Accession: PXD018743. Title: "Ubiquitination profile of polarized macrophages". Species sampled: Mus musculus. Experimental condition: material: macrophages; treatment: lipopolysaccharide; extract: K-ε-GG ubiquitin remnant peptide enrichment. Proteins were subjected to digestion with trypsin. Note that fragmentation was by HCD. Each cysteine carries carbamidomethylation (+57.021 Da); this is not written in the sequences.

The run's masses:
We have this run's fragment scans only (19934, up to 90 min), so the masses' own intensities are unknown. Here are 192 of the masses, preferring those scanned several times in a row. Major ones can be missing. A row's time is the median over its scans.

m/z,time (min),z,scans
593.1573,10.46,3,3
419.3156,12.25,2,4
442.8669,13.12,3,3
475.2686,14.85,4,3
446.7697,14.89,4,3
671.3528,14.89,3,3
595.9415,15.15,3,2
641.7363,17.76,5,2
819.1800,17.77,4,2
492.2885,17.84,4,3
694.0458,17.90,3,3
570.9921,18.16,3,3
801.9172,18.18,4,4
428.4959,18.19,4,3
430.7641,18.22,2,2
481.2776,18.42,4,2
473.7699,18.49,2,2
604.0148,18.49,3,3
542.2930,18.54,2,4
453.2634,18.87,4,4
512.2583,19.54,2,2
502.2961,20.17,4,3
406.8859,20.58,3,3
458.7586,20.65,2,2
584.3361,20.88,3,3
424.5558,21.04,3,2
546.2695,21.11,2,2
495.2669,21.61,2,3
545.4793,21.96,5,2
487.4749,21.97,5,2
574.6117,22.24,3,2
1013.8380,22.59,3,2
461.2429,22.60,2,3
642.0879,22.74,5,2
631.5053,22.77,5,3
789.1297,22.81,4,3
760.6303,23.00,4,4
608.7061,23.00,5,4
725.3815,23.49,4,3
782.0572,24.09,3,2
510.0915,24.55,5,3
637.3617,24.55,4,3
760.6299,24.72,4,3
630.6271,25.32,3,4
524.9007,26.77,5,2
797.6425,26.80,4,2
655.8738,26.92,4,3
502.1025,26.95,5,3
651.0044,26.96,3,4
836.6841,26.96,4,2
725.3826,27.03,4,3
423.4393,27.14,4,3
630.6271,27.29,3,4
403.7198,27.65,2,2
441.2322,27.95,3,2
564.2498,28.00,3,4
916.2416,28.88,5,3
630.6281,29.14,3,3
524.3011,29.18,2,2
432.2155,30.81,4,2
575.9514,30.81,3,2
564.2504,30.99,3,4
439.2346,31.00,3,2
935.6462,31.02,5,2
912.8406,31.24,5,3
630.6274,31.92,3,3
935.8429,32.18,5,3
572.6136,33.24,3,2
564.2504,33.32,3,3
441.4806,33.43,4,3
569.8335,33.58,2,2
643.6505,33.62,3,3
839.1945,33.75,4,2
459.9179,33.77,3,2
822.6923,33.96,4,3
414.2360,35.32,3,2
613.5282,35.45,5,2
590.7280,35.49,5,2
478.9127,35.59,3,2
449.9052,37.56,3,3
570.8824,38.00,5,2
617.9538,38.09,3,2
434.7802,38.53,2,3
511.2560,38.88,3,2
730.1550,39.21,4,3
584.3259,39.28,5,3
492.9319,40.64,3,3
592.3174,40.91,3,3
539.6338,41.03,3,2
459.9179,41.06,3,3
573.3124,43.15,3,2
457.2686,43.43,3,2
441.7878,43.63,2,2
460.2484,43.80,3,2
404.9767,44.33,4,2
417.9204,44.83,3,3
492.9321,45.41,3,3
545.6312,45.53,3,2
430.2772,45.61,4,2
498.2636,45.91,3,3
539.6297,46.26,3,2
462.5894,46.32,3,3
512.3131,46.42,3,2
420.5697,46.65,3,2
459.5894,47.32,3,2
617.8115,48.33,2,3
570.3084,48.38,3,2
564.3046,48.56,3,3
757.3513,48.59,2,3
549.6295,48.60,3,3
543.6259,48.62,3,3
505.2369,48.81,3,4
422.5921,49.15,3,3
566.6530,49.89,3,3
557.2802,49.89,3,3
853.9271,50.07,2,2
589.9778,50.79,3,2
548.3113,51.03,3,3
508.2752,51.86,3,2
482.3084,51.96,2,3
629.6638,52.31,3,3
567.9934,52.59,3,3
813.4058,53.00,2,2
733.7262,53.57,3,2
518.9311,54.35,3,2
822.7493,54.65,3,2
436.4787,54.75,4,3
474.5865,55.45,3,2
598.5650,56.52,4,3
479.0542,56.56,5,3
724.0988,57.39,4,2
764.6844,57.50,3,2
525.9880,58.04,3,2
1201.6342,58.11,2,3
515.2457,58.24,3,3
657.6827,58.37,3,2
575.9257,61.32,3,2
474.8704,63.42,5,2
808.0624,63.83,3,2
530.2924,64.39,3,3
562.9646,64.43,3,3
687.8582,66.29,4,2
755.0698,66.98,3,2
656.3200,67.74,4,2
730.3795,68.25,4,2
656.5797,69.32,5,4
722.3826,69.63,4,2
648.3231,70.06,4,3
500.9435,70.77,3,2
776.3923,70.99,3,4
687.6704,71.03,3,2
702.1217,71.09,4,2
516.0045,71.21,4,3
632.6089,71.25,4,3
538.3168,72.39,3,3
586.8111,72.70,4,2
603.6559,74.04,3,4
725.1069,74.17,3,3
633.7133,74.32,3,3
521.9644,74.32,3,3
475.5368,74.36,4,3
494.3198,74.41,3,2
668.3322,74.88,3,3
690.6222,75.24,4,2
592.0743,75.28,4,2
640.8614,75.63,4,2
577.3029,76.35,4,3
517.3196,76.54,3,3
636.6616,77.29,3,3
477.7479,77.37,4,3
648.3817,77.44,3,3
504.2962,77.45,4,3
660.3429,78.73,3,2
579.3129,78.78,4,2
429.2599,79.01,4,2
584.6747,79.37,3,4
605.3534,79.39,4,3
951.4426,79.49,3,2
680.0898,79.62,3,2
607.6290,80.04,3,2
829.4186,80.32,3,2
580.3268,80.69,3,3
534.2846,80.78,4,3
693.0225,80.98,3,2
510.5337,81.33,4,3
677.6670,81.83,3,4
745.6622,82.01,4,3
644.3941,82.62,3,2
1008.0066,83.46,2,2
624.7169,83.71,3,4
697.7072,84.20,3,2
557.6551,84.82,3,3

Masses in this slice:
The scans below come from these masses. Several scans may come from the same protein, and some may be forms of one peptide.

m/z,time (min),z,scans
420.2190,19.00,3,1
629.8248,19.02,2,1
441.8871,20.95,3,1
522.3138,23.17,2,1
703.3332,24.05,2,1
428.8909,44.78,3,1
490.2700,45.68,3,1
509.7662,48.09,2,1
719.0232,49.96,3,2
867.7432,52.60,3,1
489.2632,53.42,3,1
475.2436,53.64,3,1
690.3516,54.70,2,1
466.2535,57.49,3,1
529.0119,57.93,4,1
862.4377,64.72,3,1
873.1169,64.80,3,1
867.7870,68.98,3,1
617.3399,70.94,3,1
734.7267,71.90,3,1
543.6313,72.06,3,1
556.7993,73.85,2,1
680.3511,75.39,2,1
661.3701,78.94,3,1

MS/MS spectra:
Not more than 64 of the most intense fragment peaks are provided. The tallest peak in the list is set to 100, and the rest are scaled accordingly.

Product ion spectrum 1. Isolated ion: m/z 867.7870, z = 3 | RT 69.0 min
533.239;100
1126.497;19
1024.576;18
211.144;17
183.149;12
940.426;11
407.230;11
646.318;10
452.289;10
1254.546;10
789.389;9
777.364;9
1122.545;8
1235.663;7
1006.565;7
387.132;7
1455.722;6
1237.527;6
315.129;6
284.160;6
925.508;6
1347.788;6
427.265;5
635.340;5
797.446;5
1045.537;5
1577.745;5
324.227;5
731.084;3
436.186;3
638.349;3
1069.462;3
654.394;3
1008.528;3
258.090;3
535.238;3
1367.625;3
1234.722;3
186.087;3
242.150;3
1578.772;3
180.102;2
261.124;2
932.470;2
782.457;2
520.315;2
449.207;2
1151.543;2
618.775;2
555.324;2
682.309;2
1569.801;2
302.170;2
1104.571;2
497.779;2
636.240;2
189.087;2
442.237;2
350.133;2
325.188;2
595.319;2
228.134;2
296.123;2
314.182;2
Candidate peptides:
* ELQK(gg)AIGAVPLIQGEYMIPCEK	0.99
Assigned peaks: [(183.149, "int(PL-28)"), (186.087, "int(QG)"), (211.144, "int(PL)"), (228.134, "int(GAV)"), (242.150, "int(LQ)"), (258.090, "int(PC)"), (314.182, "int(K(gg)A)"), (315.129, "int(QGE)"), (324.227, "int(PLI)"), (325.188, "int(GAVP)"), (350.133, "int(GEY)"), (387.132, "int(PCE)"), (427.265, "int(K(gg)AI)"), (436.186, "y3"), (442.237, "int(QK(gg)A)"), (452.289, "int(PLIQ)"), (533.239, "y4"), (535.238, "y8^2"), (555.324, "int(LQK(gg)A)"), (595.319, "b4-18"), (618.775, "y10-18^2"), (638.349, "int(PLIQGE)"), (646.318, "y5"), (777.364, "y6"), (789.389, "y13^2"), (797.446, "b6"), (925.508, "b8"), (940.426, "y7"), (1006.565, "b9-18"), (1024.576, "b9"), (1069.462, "y8"), (1126.497, "y9"), (1234.722, "b11"), (1237.527, "y10-17"), (1254.546, "y10"), (1347.788, "b12"), (1367.625, "y11"), (1577.745, "y13")]

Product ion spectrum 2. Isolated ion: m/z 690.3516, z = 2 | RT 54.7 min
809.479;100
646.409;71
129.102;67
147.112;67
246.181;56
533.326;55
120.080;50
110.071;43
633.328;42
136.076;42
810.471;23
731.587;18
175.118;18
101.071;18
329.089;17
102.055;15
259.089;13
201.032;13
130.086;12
Candidate peptides: unknown

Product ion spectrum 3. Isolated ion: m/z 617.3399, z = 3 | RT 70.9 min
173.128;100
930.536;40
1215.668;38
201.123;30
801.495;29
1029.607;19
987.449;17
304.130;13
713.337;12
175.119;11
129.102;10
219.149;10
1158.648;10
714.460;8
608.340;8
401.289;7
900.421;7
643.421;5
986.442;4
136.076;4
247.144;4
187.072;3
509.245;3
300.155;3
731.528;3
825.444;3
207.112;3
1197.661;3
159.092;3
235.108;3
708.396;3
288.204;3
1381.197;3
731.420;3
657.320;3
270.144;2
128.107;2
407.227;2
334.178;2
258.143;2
Candidate peptides:
* SLFSSIGEVESAK(gg)LIR	0.99
Assigned peaks: [(173.128, "a2"), (175.119, "y1"), (187.072, "int(GE)"), (201.123, "b2"), (207.112, "int(FS-28)"), (235.108, "int(FS)"), (258.143, "int(SIG)"), (288.204, "y2"), (300.155, "int(IGE)"), (401.289, "y3"), (608.340, "y10^2"), (643.421, "y4"), (708.396, "y12^2"), (714.460, "y5"), (801.495, "y6"), (825.444, "y14^2"), (930.536, "y7"), (1029.607, "y8"), (1158.648, "y9"), (1197.661, "y10-18"), (1215.668, "y10")]

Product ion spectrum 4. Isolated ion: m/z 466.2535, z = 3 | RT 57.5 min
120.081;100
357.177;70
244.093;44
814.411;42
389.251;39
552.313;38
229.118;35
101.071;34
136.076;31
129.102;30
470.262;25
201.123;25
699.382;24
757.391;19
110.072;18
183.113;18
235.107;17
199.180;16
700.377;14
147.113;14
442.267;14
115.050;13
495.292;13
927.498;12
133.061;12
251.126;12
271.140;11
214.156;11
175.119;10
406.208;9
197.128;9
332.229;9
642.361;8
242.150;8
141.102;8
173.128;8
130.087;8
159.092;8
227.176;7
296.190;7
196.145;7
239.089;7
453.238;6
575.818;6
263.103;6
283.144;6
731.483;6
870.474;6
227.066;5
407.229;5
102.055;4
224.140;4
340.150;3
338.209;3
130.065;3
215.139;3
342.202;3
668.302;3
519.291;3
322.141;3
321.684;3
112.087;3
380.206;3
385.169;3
Candidate peptides:
* LDQLIDFYK(gg)K	0.99
Assigned peaks: [(101.071, "immonium Q"), (120.081, "immonium F"), (129.102, "y1-18"), (130.087, "y1-17"), (136.076, "immonium Y"), (147.113, "y1"), (199.180, "int(LI-28)"), (201.123, "a2"), (214.156, "int(QL-28)"), (227.176, "int(LI)"), (229.118, "b2"), (235.107, "int(DF-28)"), (242.150, "int(QL)"), (244.093, "int(DQ)"), (263.103, "int(DF)"), (340.150, "b3-17"), (342.202, "int(LID)"), (357.177, "b3"), (389.251, "y2"), (406.208, "int(YK(gg))"), (442.267, "a4"), (453.238, "b4-17"), (470.262, "b4"), (552.313, "y3"), (575.818, "y8-18^2"), (668.302, "int(DFYK(gg))"), (699.382, "y4"), (814.411, "y5"), (927.498, "y6")]

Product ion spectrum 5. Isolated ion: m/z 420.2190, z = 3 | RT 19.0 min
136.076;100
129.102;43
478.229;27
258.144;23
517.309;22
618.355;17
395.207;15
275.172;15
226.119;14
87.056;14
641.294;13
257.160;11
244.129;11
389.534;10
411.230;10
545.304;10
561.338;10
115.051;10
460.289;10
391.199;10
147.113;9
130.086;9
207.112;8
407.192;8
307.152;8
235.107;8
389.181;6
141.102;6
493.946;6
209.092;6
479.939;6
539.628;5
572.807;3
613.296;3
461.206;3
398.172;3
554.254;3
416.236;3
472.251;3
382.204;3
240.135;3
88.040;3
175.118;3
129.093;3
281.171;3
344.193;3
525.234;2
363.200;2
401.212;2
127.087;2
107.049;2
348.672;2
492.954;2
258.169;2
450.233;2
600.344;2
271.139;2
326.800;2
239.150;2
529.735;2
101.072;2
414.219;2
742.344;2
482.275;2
Candidate peptides:
* DKYAYTK(gg)QK	0.99
Assigned peaks: [(88.040, "a1"), (101.072, "immonium Q"), (129.102, "y1-18"), (130.086, "y1-17"), (136.076, "immonium Y"), (147.113, "y1"), (207.112, "int(YA-28)"), (226.119, "b2-18"), (235.107, "int(YA)"), (244.129, "b2"), (257.160, "y2-18"), (258.144, "y2-17"), (275.172, "y2"), (344.193, "int(TK(gg))"), (363.200, "int(KYA)"), (382.204, "y5-18^2"), (389.181, "b3-18"), (398.172, "int(YAY)"), (407.192, "b3"), (414.219, "parent-18^3"), (450.233, "a4"), (461.206, "b4-17"), (472.251, "int(TK(gg)Q)"), (478.229, "b4"), (517.309, "y3"), (600.344, "y4-18"), (613.296, "a5"), (618.355, "y4"), (641.294, "b5"), (742.344, "b6")]

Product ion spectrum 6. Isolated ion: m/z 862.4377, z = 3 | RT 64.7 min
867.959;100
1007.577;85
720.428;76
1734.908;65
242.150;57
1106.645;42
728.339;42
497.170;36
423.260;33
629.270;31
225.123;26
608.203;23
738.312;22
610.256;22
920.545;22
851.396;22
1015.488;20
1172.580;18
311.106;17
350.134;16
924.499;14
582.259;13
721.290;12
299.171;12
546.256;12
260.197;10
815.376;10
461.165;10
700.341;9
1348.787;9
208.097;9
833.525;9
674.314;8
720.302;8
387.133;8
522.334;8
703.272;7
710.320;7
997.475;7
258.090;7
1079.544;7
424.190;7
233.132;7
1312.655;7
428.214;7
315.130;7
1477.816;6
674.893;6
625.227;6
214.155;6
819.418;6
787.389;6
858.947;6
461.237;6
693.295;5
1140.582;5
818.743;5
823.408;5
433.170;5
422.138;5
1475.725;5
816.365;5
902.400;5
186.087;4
Candidate peptides:
* IQGEYM(ox)IPCEK(gg)VSSLPTVYLK	0.99
Assigned peaks: [(186.087, "int(QG)"), (214.155, "a2"), (225.123, "b2-17"), (242.150, "b2"), (258.090, "int(PC)"), (260.197, "y2"), (299.171, "b3"), (311.106, "int(YM(ox))"), (315.130, "int(QGE)"), (350.134, "int(GEY)"), (387.133, "int(PCE)"), (423.260, "y3"), (424.190, "int(YM(ox)I)"), (428.214, "b4"), (461.237, "int(PTVY)"), (497.170, "int(GEYM(ox))"), (629.270, "int(PCEK(gg))"), (674.314, "b6-64"), (674.893, "y11^2"), (710.320, "a6"), (720.302, "b6-18"), (720.428, "y6"), (721.290, "b6-17"), (728.339, "int(PCEK(gg)V)"), (738.312, "b6"), (815.376, "int(PCEK(gg)VS)"), (851.396, "b7"), (858.947, "y14-18^2"), (867.959, "y14^2"), (920.545, "y8"), (924.499, "y15^2"), (1007.577, "y9"), (1079.544, "y17^2"), (1106.645, "y10"), (1140.582, "y19-64^2"), (1172.580, "y19^2"), (1348.787, "y11"), (1477.816, "y12"), (1734.908, "y14")]

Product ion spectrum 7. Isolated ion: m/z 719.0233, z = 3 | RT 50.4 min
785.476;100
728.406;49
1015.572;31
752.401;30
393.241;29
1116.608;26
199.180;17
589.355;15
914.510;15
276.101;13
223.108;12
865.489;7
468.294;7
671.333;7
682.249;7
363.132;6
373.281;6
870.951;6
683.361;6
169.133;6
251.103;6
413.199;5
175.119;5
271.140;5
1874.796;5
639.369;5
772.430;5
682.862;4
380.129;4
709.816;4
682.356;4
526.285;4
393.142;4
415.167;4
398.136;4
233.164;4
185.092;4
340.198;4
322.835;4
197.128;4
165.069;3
Candidate peptides:
* YSM(ox)QSSPK(gg)TTEPVSELLK	0.99
Assigned peaks: [(169.133, "int(PV-28)"), (185.092, "int(SP)"), (197.128, "int(PV)"), (223.108, "a2"), (251.103, "b2"), (276.101, "int(M(ox)Q)"), (340.198, "int(PK(gg))"), (363.132, "int(SM(ox)Q)"), (373.281, "y3"), (380.129, "b3-18"), (393.241, "y7^2"), (398.136, "b3"), (526.285, "int(PVSEL)"), (589.355, "y5"), (639.369, "int(PVSELL)"), (671.333, "int(PK(gg)TTE)"), (682.249, "b6-18"), (728.406, "y12^2"), (785.476, "y7"), (870.951, "y15-17^2"), (914.510, "y8"), (1015.572, "y9"), (1116.608, "y10")]

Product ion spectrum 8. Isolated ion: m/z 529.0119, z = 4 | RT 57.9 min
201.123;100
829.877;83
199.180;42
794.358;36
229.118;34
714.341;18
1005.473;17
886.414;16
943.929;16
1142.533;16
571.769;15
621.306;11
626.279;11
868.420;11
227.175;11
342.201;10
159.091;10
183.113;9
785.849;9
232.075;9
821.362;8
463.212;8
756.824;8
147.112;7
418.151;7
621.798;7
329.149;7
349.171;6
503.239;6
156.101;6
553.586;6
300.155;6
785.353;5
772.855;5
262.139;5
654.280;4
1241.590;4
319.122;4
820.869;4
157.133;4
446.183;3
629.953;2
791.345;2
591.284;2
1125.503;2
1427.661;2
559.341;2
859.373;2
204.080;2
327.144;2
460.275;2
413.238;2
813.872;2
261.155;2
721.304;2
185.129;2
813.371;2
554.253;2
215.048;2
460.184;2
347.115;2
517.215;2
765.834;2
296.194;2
Candidate peptides:
* ILDIACWVHHK(gg)YNSDK	0.99
Assigned peaks: [(147.112, "y1"), (157.133, "int(IA-28)"), (159.091, "immonium W"), (185.129, "int(IA)"), (199.180, "a2"), (201.123, "int(LD-28)"), (204.080, "int(AC-28)"), (227.175, "b2"), (229.118, "int(LD)"), (232.075, "int(AC)"), (262.139, "y2"), (300.155, "int(DIA)"), (319.122, "int(CW-28)"), (342.201, "b3"), (347.115, "int(CW)"), (349.171, "y3"), (413.238, "int(LDIA)"), (418.151, "int(ACW)"), (446.183, "y4-17"), (460.184, "int(DIAC)"), (463.212, "y4"), (503.239, "y7^2"), (553.586, "y12^3"), (571.769, "y8^2"), (591.284, "y13^3"), (621.306, "y9^2"), (626.279, "y5"), (714.341, "y10^2"), (785.353, "y11-18^2"), (785.849, "y11-17^2"), (794.358, "y11^2"), (820.869, "y12-18^2"), (821.362, "y12-17^2"), (829.877, "y12^2"), (868.420, "y6"), (886.414, "y13^2"), (943.929, "y14^2"), (1005.473, "y7"), (1125.503, "y8-17"), (1142.533, "y8"), (1241.590, "y9")]

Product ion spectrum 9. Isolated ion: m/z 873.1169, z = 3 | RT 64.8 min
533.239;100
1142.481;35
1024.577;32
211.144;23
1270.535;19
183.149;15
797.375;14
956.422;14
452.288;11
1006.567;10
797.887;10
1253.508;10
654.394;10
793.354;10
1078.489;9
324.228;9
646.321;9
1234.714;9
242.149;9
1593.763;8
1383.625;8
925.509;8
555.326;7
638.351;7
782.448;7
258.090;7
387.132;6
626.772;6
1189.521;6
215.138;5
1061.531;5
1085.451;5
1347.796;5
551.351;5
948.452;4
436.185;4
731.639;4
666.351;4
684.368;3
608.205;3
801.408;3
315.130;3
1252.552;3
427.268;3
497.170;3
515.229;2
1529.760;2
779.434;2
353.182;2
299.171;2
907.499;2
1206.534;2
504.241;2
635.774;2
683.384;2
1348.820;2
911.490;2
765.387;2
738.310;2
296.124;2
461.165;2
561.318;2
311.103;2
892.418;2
Compared with scan 1, this peptide measures about 15.99 Da heavier. Recurring here: that scan's b8, b9, b11, b12, y3, y4 and y5. Shifted by that mass: scan 1's y6 to 793.354, y7 to 956.422, y9 to 1142.481, y10 to 1270.535, y11 to 1383.625.
Candidate peptides:
* ELQK(gg)AIGAVPLIQGEYM(ox)IPCEK	0.99
Assigned peaks: [(183.149, "int(PL-28)"), (211.144, "int(PL)"), (215.138, "a2"), (242.149, "int(LQ)"), (258.090, "int(PC)"), (299.171, "int(IQG)"), (311.103, "int(YM(ox))"), (315.130, "int(QGE)"), (324.228, "int(PLI)"), (353.182, "b3-18"), (387.132, "int(PCE)"), (427.268, "int(K(gg)AI)"), (436.185, "y3"), (452.288, "int(PLIQ)"), (497.170, "int(GEYM(ox))"), (515.229, "y4-18"), (533.239, "y4"), (555.326, "int(LQK(gg)A)"), (561.318, "b10^2"), (626.772, "y10-18^2"), (635.774, "y10^2"), (638.351, "int(PLIQGE)"), (646.321, "y5"), (666.351, "b5-18"), (684.368, "b5"), (779.434, "b6-18"), (793.354, "y6"), (892.418, "y7-64"), (907.499, "b8-18"), (925.509, "b8"), (956.422, "y7"), (1006.567, "b9-18"), (1024.577, "b9"), (1078.489, "y9-64"), (1142.481, "y9"), (1234.714, "b11"), (1253.508, "y10-17"), (1270.535, "y10"), (1347.796, "b12"), (1383.625, "y11"), (1529.760, "y13-64"), (1593.763, "y13")]

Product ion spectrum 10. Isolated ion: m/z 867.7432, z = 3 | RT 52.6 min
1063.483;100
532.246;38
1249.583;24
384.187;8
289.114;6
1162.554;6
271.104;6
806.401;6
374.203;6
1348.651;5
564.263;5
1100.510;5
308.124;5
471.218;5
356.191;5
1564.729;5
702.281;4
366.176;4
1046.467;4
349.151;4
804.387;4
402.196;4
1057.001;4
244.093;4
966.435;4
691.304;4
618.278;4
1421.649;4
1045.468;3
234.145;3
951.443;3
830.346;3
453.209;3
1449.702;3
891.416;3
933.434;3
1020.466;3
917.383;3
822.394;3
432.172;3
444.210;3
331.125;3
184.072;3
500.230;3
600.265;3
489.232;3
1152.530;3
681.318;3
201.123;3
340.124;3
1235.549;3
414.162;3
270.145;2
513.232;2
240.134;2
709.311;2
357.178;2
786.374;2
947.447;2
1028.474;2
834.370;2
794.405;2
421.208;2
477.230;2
Candidate peptides:
* GSGSLSGYLSQDTVSVPCK(gg)SDQSK	0.99
Assigned peaks: [(184.072, "b3-18"), (201.123, "int(SL)"), (234.145, "y2"), (244.093, "int(QD)"), (271.104, "b4-18"), (289.114, "b4"), (308.124, "int(SGY)"), (331.125, "int(SQD)"), (374.203, "a5"), (384.187, "b5-18"), (402.196, "b5"), (421.208, "int(LSGY)"), (432.172, "int(SQDT)"), (444.210, "int(LSQD)"), (471.218, "b6-18"), (477.230, "y4"), (489.232, "b6"), (500.230, "int(PCK(gg))"), (532.246, "y8^2"), (564.263, "y5"), (681.318, "a8"), (691.304, "b8-18"), (709.311, "b8"), (794.405, "a9"), (804.387, "b9-18"), (806.401, "y6"), (822.394, "b9"), (830.346, "int(PCK(gg)SDQ)"), (891.416, "b10-18"), (966.435, "y7"), (1020.466, "b11-17"), (1028.474, "y17^2"), (1045.468, "y8-18"), (1046.467, "y8-17"), (1057.001, "y18^2"), (1063.483, "y8"), (1100.510, "y19^2"), (1152.530, "b12"), (1162.554, "y9"), (1235.549, "b13-18"), (1249.583, "y10"), (1348.651, "y11"), (1421.649, "b15-18"), (1449.702, "y12"), (1564.729, "y13")]

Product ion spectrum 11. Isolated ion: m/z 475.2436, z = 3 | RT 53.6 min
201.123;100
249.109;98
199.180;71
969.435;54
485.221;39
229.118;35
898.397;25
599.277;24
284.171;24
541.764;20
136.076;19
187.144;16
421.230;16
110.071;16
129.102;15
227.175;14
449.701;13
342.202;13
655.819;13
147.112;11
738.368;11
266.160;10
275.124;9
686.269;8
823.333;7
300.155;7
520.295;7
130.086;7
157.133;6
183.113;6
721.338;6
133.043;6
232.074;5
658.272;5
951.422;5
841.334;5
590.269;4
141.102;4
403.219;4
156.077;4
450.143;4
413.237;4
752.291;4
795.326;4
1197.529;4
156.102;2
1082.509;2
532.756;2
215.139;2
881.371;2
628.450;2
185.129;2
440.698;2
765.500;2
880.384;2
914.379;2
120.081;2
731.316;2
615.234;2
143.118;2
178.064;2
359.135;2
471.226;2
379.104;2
Compared with scan 8, the neutral mass is about 689.31 Da lighter. Recurring here: scan 8's b2, b3 and y1. Moved by the same mass, divided by the ion's charge: scan 8's y11^2 to 449.701 (y6^2 here), y12^2 to 485.221 (y7^2 here), y13^2 to 541.764 (y8^2 here), y14^2 to 599.277 (y9^2 here).
Candidate peptides:
* ILDIACW(diox)VHHK	0.90
Assigned peaks: [(110.071, "immonium H"), (129.102, "y1-18"), (130.086, "y1-17"), (133.043, "immonium C(cam)"), (147.112, "y1"), (157.133, "int(IA-28)"), (185.129, "int(IA)"), (199.180, "a2"), (201.123, "int(LD-28)"), (227.175, "b2"), (229.118, "int(LD)"), (232.074, "int(AC)"), (266.160, "y2-18"), (275.124, "int(HH)"), (284.171, "y2"), (300.155, "int(DIA)"), (342.202, "b3"), (379.104, "int(CW(diox))"), (403.219, "y3-18"), (413.237, "int(LDIA)"), (421.230, "y3"), (449.701, "y6^2"), (450.143, "int(ACW(diox))"), (485.221, "y7^2"), (520.295, "y4"), (541.764, "y8^2"), (590.269, "y9-18^2"), (599.277, "y9^2"), (615.234, "int(CW(diox)VH)"), (655.819, "y10^2"), (721.338, "y5-17"), (738.368, "y5"), (881.371, "y6-17"), (898.397, "y6"), (969.435, "y7"), (1082.509, "y8")]

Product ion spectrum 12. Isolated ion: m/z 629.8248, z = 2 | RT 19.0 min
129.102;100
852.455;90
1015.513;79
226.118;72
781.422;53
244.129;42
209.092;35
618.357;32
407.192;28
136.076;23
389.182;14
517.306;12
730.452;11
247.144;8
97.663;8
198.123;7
The same neutral mass as scan 5, at another charge and at about the same time. The peaks in common include scan 5's b2, b3, y3 and y4.
Candidate peptides:
* DKYAYTK(gg)QK	0.95
Assigned peaks: [(129.102, "y1-18"), (136.076, "immonium Y"), (226.118, "b2-18"), (244.129, "b2"), (389.182, "b3-18"), (407.192, "b3"), (517.306, "y3"), (618.357, "y4"), (781.422, "y5"), (852.455, "y6"), (1015.513, "y7")]

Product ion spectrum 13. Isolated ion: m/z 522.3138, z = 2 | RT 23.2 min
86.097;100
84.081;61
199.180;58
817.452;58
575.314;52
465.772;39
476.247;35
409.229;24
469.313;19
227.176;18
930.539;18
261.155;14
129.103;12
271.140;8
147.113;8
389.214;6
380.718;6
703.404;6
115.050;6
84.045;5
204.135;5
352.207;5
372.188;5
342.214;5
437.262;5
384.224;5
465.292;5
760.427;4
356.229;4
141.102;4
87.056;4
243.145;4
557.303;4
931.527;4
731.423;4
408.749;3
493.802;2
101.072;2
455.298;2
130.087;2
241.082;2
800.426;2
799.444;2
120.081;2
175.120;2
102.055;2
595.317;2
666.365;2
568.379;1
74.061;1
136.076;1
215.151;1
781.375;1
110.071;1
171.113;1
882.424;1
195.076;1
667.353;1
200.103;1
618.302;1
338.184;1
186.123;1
Candidate peptides:
* ILK(gg)VSQGGK	0.99
Assigned peaks: [(84.045, "immonium Q-17"), (84.081, "immonium K-17"), (86.097, "immonium L/I"), (87.056, "int(GG-28)"), (101.072, "immonium Q"), (115.050, "int(GG)"), (129.103, "y1-18"), (130.087, "y1-17"), (147.113, "y1"), (186.123, "y2-18"), (199.180, "a2"), (204.135, "y2"), (227.176, "b2"), (243.145, "y3-18"), (261.155, "y3"), (342.214, "int(K(gg)V)"), (356.229, "int(LK(gg))"), (372.188, "y4-17"), (389.214, "y4"), (409.229, "y7^2"), (455.298, "int(LK(gg)V)"), (465.772, "y8^2"), (469.313, "b3"), (476.247, "y5"), (557.303, "y6-18"), (568.379, "b4"), (575.314, "y6"), (799.444, "y7-18"), (800.426, "y7-17"), (817.452, "y7"), (930.539, "y8")]

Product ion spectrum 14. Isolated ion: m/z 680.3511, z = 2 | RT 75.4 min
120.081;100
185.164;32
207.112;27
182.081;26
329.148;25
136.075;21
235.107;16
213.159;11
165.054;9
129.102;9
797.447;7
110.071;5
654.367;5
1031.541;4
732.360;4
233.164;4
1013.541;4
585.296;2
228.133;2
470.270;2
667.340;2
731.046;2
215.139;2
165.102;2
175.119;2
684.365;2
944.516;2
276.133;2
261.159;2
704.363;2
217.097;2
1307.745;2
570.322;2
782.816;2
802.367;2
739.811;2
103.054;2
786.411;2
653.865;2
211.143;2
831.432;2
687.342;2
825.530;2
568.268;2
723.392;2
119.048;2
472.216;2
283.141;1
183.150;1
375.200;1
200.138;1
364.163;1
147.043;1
Candidate peptides:
* LVDK(gg)NIFSFY	0.99
Assigned peaks: [(120.081, "immonium F"), (136.075, "immonium Y"), (182.081, "y1"), (185.164, "a2"), (200.138, "int(NI-28)"), (207.112, "int(FS-28)"), (213.159, "b2"), (217.097, "int(FS-18)"), (228.133, "int(NI)"), (233.164, "int(IF-28)"), (235.107, "int(FS)"), (261.159, "int(IF)"), (329.148, "y2"), (375.200, "int(NIF)"), (470.270, "int(K(gg)NI)"), (472.216, "int(DK(gg)N)"), (570.322, "b4"), (585.296, "int(DK(gg)NI)"), (667.340, "b5-17"), (684.365, "b5"), (797.447, "b6"), (944.516, "b7"), (1013.541, "b8-18"), (1031.541, "b8")]

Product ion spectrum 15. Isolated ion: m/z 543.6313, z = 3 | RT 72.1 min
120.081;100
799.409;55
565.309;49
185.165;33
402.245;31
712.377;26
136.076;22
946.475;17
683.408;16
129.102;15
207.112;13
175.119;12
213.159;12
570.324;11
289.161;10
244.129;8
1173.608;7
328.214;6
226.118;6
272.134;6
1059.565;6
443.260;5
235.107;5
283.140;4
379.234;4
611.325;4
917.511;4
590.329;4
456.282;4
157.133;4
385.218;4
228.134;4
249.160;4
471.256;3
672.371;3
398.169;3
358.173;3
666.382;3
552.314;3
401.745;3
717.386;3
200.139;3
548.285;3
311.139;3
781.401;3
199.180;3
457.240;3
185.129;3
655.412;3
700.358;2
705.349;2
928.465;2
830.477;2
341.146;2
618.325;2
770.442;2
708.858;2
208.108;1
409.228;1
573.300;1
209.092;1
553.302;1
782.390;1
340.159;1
Candidate peptides:
* LVDKNIFSFYLNR	0.99
Assigned peaks: [(120.081, "immonium F"), (136.076, "immonium Y"), (175.119, "y1"), (185.165, "a2"), (200.139, "int(NI-28)"), (207.112, "int(FS-28)"), (213.159, "b2"), (228.134, "int(NI)"), (235.107, "int(FS)"), (244.129, "int(DK)"), (272.134, "y2-17"), (289.161, "y2"), (311.139, "int(FY)"), (358.173, "int(DKN)"), (385.218, "y3-17"), (398.169, "int(SFY)"), (402.245, "y3"), (456.282, "b4"), (457.240, "int(VDKN)"), (471.256, "int(DKNI)"), (548.285, "y4-17"), (552.314, "b5-18"), (553.302, "b5-17"), (565.309, "y4"), (570.324, "b5"), (655.412, "a6"), (666.382, "b6-17"), (683.408, "b6"), (700.358, "y11-17^2"), (712.377, "y5"), (781.401, "y6-18"), (782.390, "y6-17"), (799.409, "y6"), (830.477, "b7"), (917.511, "b8"), (928.465, "y7-18"), (946.475, "y7"), (1059.565, "y8"), (1173.608, "y9")]

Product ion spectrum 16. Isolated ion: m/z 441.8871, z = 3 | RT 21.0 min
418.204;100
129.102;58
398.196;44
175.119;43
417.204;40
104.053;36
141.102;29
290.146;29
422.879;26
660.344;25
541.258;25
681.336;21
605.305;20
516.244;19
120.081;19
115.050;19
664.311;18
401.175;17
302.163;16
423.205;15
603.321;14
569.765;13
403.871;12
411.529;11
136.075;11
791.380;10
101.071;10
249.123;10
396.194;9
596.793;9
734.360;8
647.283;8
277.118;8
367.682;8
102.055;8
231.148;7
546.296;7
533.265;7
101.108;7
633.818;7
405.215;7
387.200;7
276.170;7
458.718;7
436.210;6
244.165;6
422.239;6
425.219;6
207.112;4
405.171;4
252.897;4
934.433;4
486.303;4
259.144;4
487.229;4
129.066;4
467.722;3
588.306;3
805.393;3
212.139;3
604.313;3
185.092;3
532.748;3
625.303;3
Candidate peptides:
* KFEQMK(gg)QDR	0.99
Assigned peaks: [(101.071, "immonium Q"), (101.108, "a1"), (102.055, "immonium E"), (104.053, "immonium M"), (120.081, "immonium F"), (175.119, "y1"), (249.123, "int(FE-28)"), (259.144, "b2-17"), (276.170, "b2"), (277.118, "int(FE)"), (290.146, "y2"), (387.200, "b3-18"), (396.194, "y5^2"), (401.175, "y3-17"), (405.215, "b3"), (418.204, "y3"), (436.210, "parent-17^3"), (516.244, "b4-17"), (533.265, "b4"), (647.283, "b5-17"), (660.344, "y4"), (664.311, "b5"), (791.380, "y5")]

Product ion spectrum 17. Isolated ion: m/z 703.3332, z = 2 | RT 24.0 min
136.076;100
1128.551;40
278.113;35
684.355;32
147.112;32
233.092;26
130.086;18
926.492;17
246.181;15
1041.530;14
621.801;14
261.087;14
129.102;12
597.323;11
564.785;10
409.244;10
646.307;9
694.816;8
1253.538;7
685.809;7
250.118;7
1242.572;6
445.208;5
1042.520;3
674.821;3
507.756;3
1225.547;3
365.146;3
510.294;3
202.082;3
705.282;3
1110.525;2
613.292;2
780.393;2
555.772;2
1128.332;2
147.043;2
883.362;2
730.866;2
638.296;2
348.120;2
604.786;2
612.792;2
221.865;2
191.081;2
Candidate peptides:
* YNSDK(gg)SSTYVK	0.99
Assigned peaks: [(129.102, "y1-18"), (130.086, "y1-17"), (136.076, "immonium Y"), (147.112, "y1"), (202.082, "int(NS)"), (246.181, "y2"), (250.118, "a2"), (261.087, "b2-17"), (278.113, "b2"), (348.120, "b3-17"), (365.146, "b3"), (409.244, "y3"), (510.294, "y4"), (555.772, "y9-18^2"), (564.785, "y9^2"), (597.323, "y5"), (612.792, "y10-18^2"), (613.292, "y10-17^2"), (621.801, "y10^2"), (684.355, "y6"), (694.816, "parent-17^2"), (705.282, "b5-17"), (926.492, "y7"), (1128.551, "y9")]

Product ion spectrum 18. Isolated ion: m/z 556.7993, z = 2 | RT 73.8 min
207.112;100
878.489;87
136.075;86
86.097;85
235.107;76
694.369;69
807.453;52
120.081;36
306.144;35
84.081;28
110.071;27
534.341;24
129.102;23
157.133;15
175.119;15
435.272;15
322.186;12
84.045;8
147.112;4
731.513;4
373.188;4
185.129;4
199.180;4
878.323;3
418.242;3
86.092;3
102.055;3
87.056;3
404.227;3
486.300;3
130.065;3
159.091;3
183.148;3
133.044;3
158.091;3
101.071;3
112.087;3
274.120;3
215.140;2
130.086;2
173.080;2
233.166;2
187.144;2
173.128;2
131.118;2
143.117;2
Candidate peptides:
* AYALCVLFR	0.99
Assigned peaks: [(86.097, "immonium L/I"), (112.087, "immonium R-17"), (120.081, "immonium F"), (133.044, "immonium C(cam)"), (136.075, "immonium Y"), (157.133, "int(AL-28)"), (158.091, "y1-17"), (175.119, "y1"), (185.129, "int(AL)"), (207.112, "a2"), (235.107, "b2"), (274.120, "int(LC)"), (306.144, "b3"), (322.186, "y2"), (373.188, "int(LCV)"), (404.227, "y6^2"), (418.242, "y3-17"), (435.272, "y3"), (534.341, "y4"), (694.369, "y5"), (807.453, "y6"), (878.489, "y7")]

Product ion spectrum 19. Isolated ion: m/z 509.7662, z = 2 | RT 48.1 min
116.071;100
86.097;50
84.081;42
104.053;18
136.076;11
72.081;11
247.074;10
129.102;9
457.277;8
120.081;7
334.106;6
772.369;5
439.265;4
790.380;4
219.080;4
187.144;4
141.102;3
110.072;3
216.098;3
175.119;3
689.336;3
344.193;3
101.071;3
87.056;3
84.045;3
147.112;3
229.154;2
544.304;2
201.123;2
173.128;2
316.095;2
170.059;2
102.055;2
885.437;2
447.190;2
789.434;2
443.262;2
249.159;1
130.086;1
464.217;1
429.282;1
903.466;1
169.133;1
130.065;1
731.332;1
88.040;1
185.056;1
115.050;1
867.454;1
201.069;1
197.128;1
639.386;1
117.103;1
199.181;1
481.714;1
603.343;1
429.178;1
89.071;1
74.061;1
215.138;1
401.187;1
Candidate peptides: not identified

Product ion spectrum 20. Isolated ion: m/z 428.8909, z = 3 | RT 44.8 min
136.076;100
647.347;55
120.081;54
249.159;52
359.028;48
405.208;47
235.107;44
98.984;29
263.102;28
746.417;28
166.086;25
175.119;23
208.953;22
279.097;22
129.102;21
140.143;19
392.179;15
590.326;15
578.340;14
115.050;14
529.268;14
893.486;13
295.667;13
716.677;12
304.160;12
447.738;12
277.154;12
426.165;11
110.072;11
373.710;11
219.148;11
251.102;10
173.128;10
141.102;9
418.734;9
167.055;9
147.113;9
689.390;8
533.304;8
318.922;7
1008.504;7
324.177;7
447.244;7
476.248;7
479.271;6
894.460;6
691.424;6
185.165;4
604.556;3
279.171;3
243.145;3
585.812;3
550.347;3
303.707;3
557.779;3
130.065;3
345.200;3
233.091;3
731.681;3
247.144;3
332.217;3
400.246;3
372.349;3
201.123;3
Candidate peptides:
* LYDFVK(gg)TER	0.99
Assigned peaks: [(120.081, "immonium F"), (136.076, "immonium Y"), (175.119, "y1"), (219.148, "int(FV-28)"), (235.107, "int(DF-28)"), (247.144, "int(FV)"), (249.159, "a2"), (251.102, "int(YD-28)"), (263.102, "int(DF)"), (277.154, "b2"), (279.097, "int(YD)"), (304.160, "y2"), (324.177, "y4^2"), (373.710, "y5^2"), (392.179, "b3"), (405.208, "y3"), (426.165, "int(YDF)"), (447.244, "y6^2"), (590.326, "int(FVK(gg)T)"), (647.347, "y4"), (746.417, "y5"), (893.486, "y6"), (1008.504, "y7")]

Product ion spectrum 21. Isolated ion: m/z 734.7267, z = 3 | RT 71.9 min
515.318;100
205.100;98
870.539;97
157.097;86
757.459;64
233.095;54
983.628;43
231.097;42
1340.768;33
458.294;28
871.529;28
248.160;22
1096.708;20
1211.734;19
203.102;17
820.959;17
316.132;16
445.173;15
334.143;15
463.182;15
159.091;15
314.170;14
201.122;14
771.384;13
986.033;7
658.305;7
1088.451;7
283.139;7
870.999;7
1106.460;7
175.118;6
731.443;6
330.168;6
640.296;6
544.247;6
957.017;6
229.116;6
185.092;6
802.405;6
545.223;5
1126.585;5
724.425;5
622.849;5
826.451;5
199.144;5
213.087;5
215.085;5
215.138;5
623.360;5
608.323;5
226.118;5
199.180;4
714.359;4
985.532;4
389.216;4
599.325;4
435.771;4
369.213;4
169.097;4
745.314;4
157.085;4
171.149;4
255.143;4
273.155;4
Candidate peptides:
* TMTEVGGSVEDLILK(gg)GPITK	0.99
Assigned peaks: [(157.097, "int(VG)"), (201.122, "int(EV-28)"), (203.102, "int(TE-28)"), (205.100, "a2"), (213.087, "int(TE-18)"), (215.085, "b2-18"), (215.138, "int(IT)"), (229.116, "int(EV)"), (231.097, "int(TE)"), (233.095, "b2"), (248.160, "y2"), (316.132, "b3-18"), (330.168, "int(TEV)"), (334.143, "b3"), (369.213, "int(GPIT)"), (435.771, "y7^2"), (445.173, "b4-18"), (458.294, "y4"), (463.182, "b4"), (515.318, "y5"), (544.247, "b5-18"), (745.314, "b8-18"), (757.459, "y6"), (820.959, "y15^2"), (870.539, "y7"), (983.628, "y8"), (985.532, "y18^2"), (986.033, "y18^2+i"), (1088.451, "b11-18"), (1096.708, "y9"), (1106.460, "b11"), (1211.734, "y10"), (1340.768, "y11")]

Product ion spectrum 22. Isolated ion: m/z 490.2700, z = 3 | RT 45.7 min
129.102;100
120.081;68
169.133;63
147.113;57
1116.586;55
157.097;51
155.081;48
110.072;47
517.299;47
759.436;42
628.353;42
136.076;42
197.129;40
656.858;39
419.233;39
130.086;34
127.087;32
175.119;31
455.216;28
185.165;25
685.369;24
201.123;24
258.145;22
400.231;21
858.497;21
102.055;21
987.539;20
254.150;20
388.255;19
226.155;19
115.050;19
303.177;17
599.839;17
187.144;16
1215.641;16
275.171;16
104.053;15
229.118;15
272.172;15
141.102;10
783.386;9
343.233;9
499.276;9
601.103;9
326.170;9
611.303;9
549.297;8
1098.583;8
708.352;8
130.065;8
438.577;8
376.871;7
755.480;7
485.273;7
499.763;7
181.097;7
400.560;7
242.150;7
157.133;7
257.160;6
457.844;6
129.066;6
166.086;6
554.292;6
Candidate peptides:
* VGPVEEVK(gg)ELQK	0.99
Assigned peaks: [(102.055, "immonium E"), (127.087, "int(GP-28)"), (129.102, "a2"), (130.086, "y1-17"), (147.113, "y1"), (155.081, "int(GP)"), (157.097, "b2"), (169.133, "int(PV-28)"), (197.129, "int(PV)"), (201.123, "int(VE-28)"), (226.155, "a3"), (229.118, "int(VE)"), (242.150, "int(LQ)"), (254.150, "b3"), (257.160, "y2-18"), (258.145, "y2-17"), (275.171, "y2"), (326.170, "int(PVE)"), (388.255, "y3"), (455.216, "int(PVEE)"), (485.273, "y7-18^2"), (517.299, "y4"), (611.303, "b6"), (656.858, "y10^2"), (685.369, "y11^2"), (759.436, "y5"), (858.497, "y6"), (987.539, "y7"), (1098.583, "y8-18"), (1116.586, "y8")]

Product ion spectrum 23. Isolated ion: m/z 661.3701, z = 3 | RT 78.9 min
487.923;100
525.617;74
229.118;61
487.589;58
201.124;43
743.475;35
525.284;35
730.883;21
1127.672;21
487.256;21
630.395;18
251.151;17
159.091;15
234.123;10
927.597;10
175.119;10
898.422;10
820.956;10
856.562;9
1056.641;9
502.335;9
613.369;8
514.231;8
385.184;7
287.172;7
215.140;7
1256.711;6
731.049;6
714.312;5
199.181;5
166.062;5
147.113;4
Candidate peptides:
* VELPTWEAEAIIQK(gg)IK	0.99
Assigned peaks: [(147.113, "y1"), (159.091, "immonium W"), (201.124, "a2"), (229.118, "b2"), (385.184, "int(PTW)"), (502.335, "y3"), (514.231, "int(PTWE)"), (613.369, "y4-17"), (630.395, "y4"), (714.312, "int(PTWEAE)"), (743.475, "y5"), (820.956, "y13^2"), (856.562, "y6"), (927.597, "y7"), (1056.641, "y8"), (1127.672, "y9"), (1256.711, "y10")]

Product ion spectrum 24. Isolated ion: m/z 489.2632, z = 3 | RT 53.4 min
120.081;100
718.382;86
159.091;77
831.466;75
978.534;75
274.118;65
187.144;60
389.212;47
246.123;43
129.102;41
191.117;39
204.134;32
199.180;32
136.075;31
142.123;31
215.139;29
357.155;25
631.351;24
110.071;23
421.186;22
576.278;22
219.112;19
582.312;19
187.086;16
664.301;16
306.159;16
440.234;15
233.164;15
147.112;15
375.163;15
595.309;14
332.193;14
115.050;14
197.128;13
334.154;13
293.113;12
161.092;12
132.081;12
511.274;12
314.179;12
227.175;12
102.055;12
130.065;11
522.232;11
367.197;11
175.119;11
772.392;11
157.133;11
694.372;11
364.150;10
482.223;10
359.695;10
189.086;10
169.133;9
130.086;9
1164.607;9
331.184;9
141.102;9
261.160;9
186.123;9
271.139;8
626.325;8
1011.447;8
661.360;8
Candidate peptides:
* ITSWFLSK(gg)GQGK	0.99
Assigned peaks: [(120.081, "immonium F"), (129.102, "y1-18"), (130.086, "y1-17"), (147.112, "y1"), (159.091, "immonium W"), (161.092, "int(TS-28)"), (186.123, "y2-18"), (187.144, "a2"), (189.086, "int(TS)"), (197.128, "b2-18"), (204.134, "y2"), (215.139, "b2"), (233.164, "int(FL-28)"), (246.123, "int(SW-28)"), (261.160, "int(FL)"), (274.118, "int(SW)"), (306.159, "int(WF-28)"), (314.179, "y3-18"), (332.193, "y3"), (334.154, "int(WF)"), (357.155, "int(TSW-18)"), (359.695, "y6^2"), (375.163, "int(TSW)"), (389.212, "y4"), (421.186, "int(SWF)"), (522.232, "int(TSWF)"), (626.325, "y10^2"), (631.351, "y5"), (718.382, "y6"), (831.466, "y7"), (978.534, "y8"), (1164.607, "y9")]

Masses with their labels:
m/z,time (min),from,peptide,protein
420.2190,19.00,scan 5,DKYAYTK(gg)QK,Inpp5d
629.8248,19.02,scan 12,DKYAYTK(gg)QK,Inpp5d
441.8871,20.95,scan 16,KFEQMK(gg)QDR,Pabpc1
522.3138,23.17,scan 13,ILK(gg)VSQGGK,Ctsd
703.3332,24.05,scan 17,YNSDK(gg)SSTYVK,Ctsd
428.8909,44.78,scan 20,LYDFVK(gg)TER,Inpp5d
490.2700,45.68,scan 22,VGPVEEVK(gg)ELQK,Ctsd
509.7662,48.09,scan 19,unknown,-
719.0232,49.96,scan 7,YSM(ox)QSSPK(gg)TTEPVSELLK,Ctsd
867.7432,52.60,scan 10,GSGSLSGYLSQDTVSVPCK(gg)SDQSK,Ctsd
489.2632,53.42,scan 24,ITSWFLSK(gg)GQGK,Inpp5d
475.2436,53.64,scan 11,ILDIACW(diox)VHHK,Ctsd
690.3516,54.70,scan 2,unknown,-
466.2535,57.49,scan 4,LDQLIDFYK(gg)K,Inpp5d
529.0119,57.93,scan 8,ILDIACWVHHK(gg)YNSDK,Ctsd
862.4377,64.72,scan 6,IQGEYM(ox)IPCEK(gg)VSSLPTVYLK,Ctsd
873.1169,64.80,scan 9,ELQK(gg)AIGAVPLIQGEYM(ox)IPCEK,Ctsd
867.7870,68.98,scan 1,ELQK(gg)AIGAVPLIQGEYMIPCEK,Ctsd
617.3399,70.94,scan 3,SLFSSIGEVESAK(gg)LIR,Elavl1
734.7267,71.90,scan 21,TMTEVGGSVEDLILK(gg)GPITK,Ctsd
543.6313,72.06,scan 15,LVDKNIFSFYLNR,Ctsd
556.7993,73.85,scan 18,AYALCVLFR,Inpp5d
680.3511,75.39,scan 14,LVDK(gg)NIFSFY,Ctsd
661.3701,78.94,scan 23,VELPTWEAEAIIQK(gg)IK,Inpp5d

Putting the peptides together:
- Scans 1, 6, 7, 8, 9, 10, 11, 13, 14, 15, 17, 21 and 22: 12 peptides of Cathepsin D (Ctsd, P18242). These scans cover residues 35-72, 112-133, 143-166, 221-233, 300-339 and 353-361 of its 410 residues.
- Scans 4, 5, 12, 18, 20, 23 and 24: 6 peptides of Phosphatidylinositol 3,4,5-trisphosphate 5-phosphatase 1 (Inpp5d, Q9ES52). These scans cover residues 42-50, 82-91, 425-436, 595-610, 655-663 and 867-875 of its 1191 residues.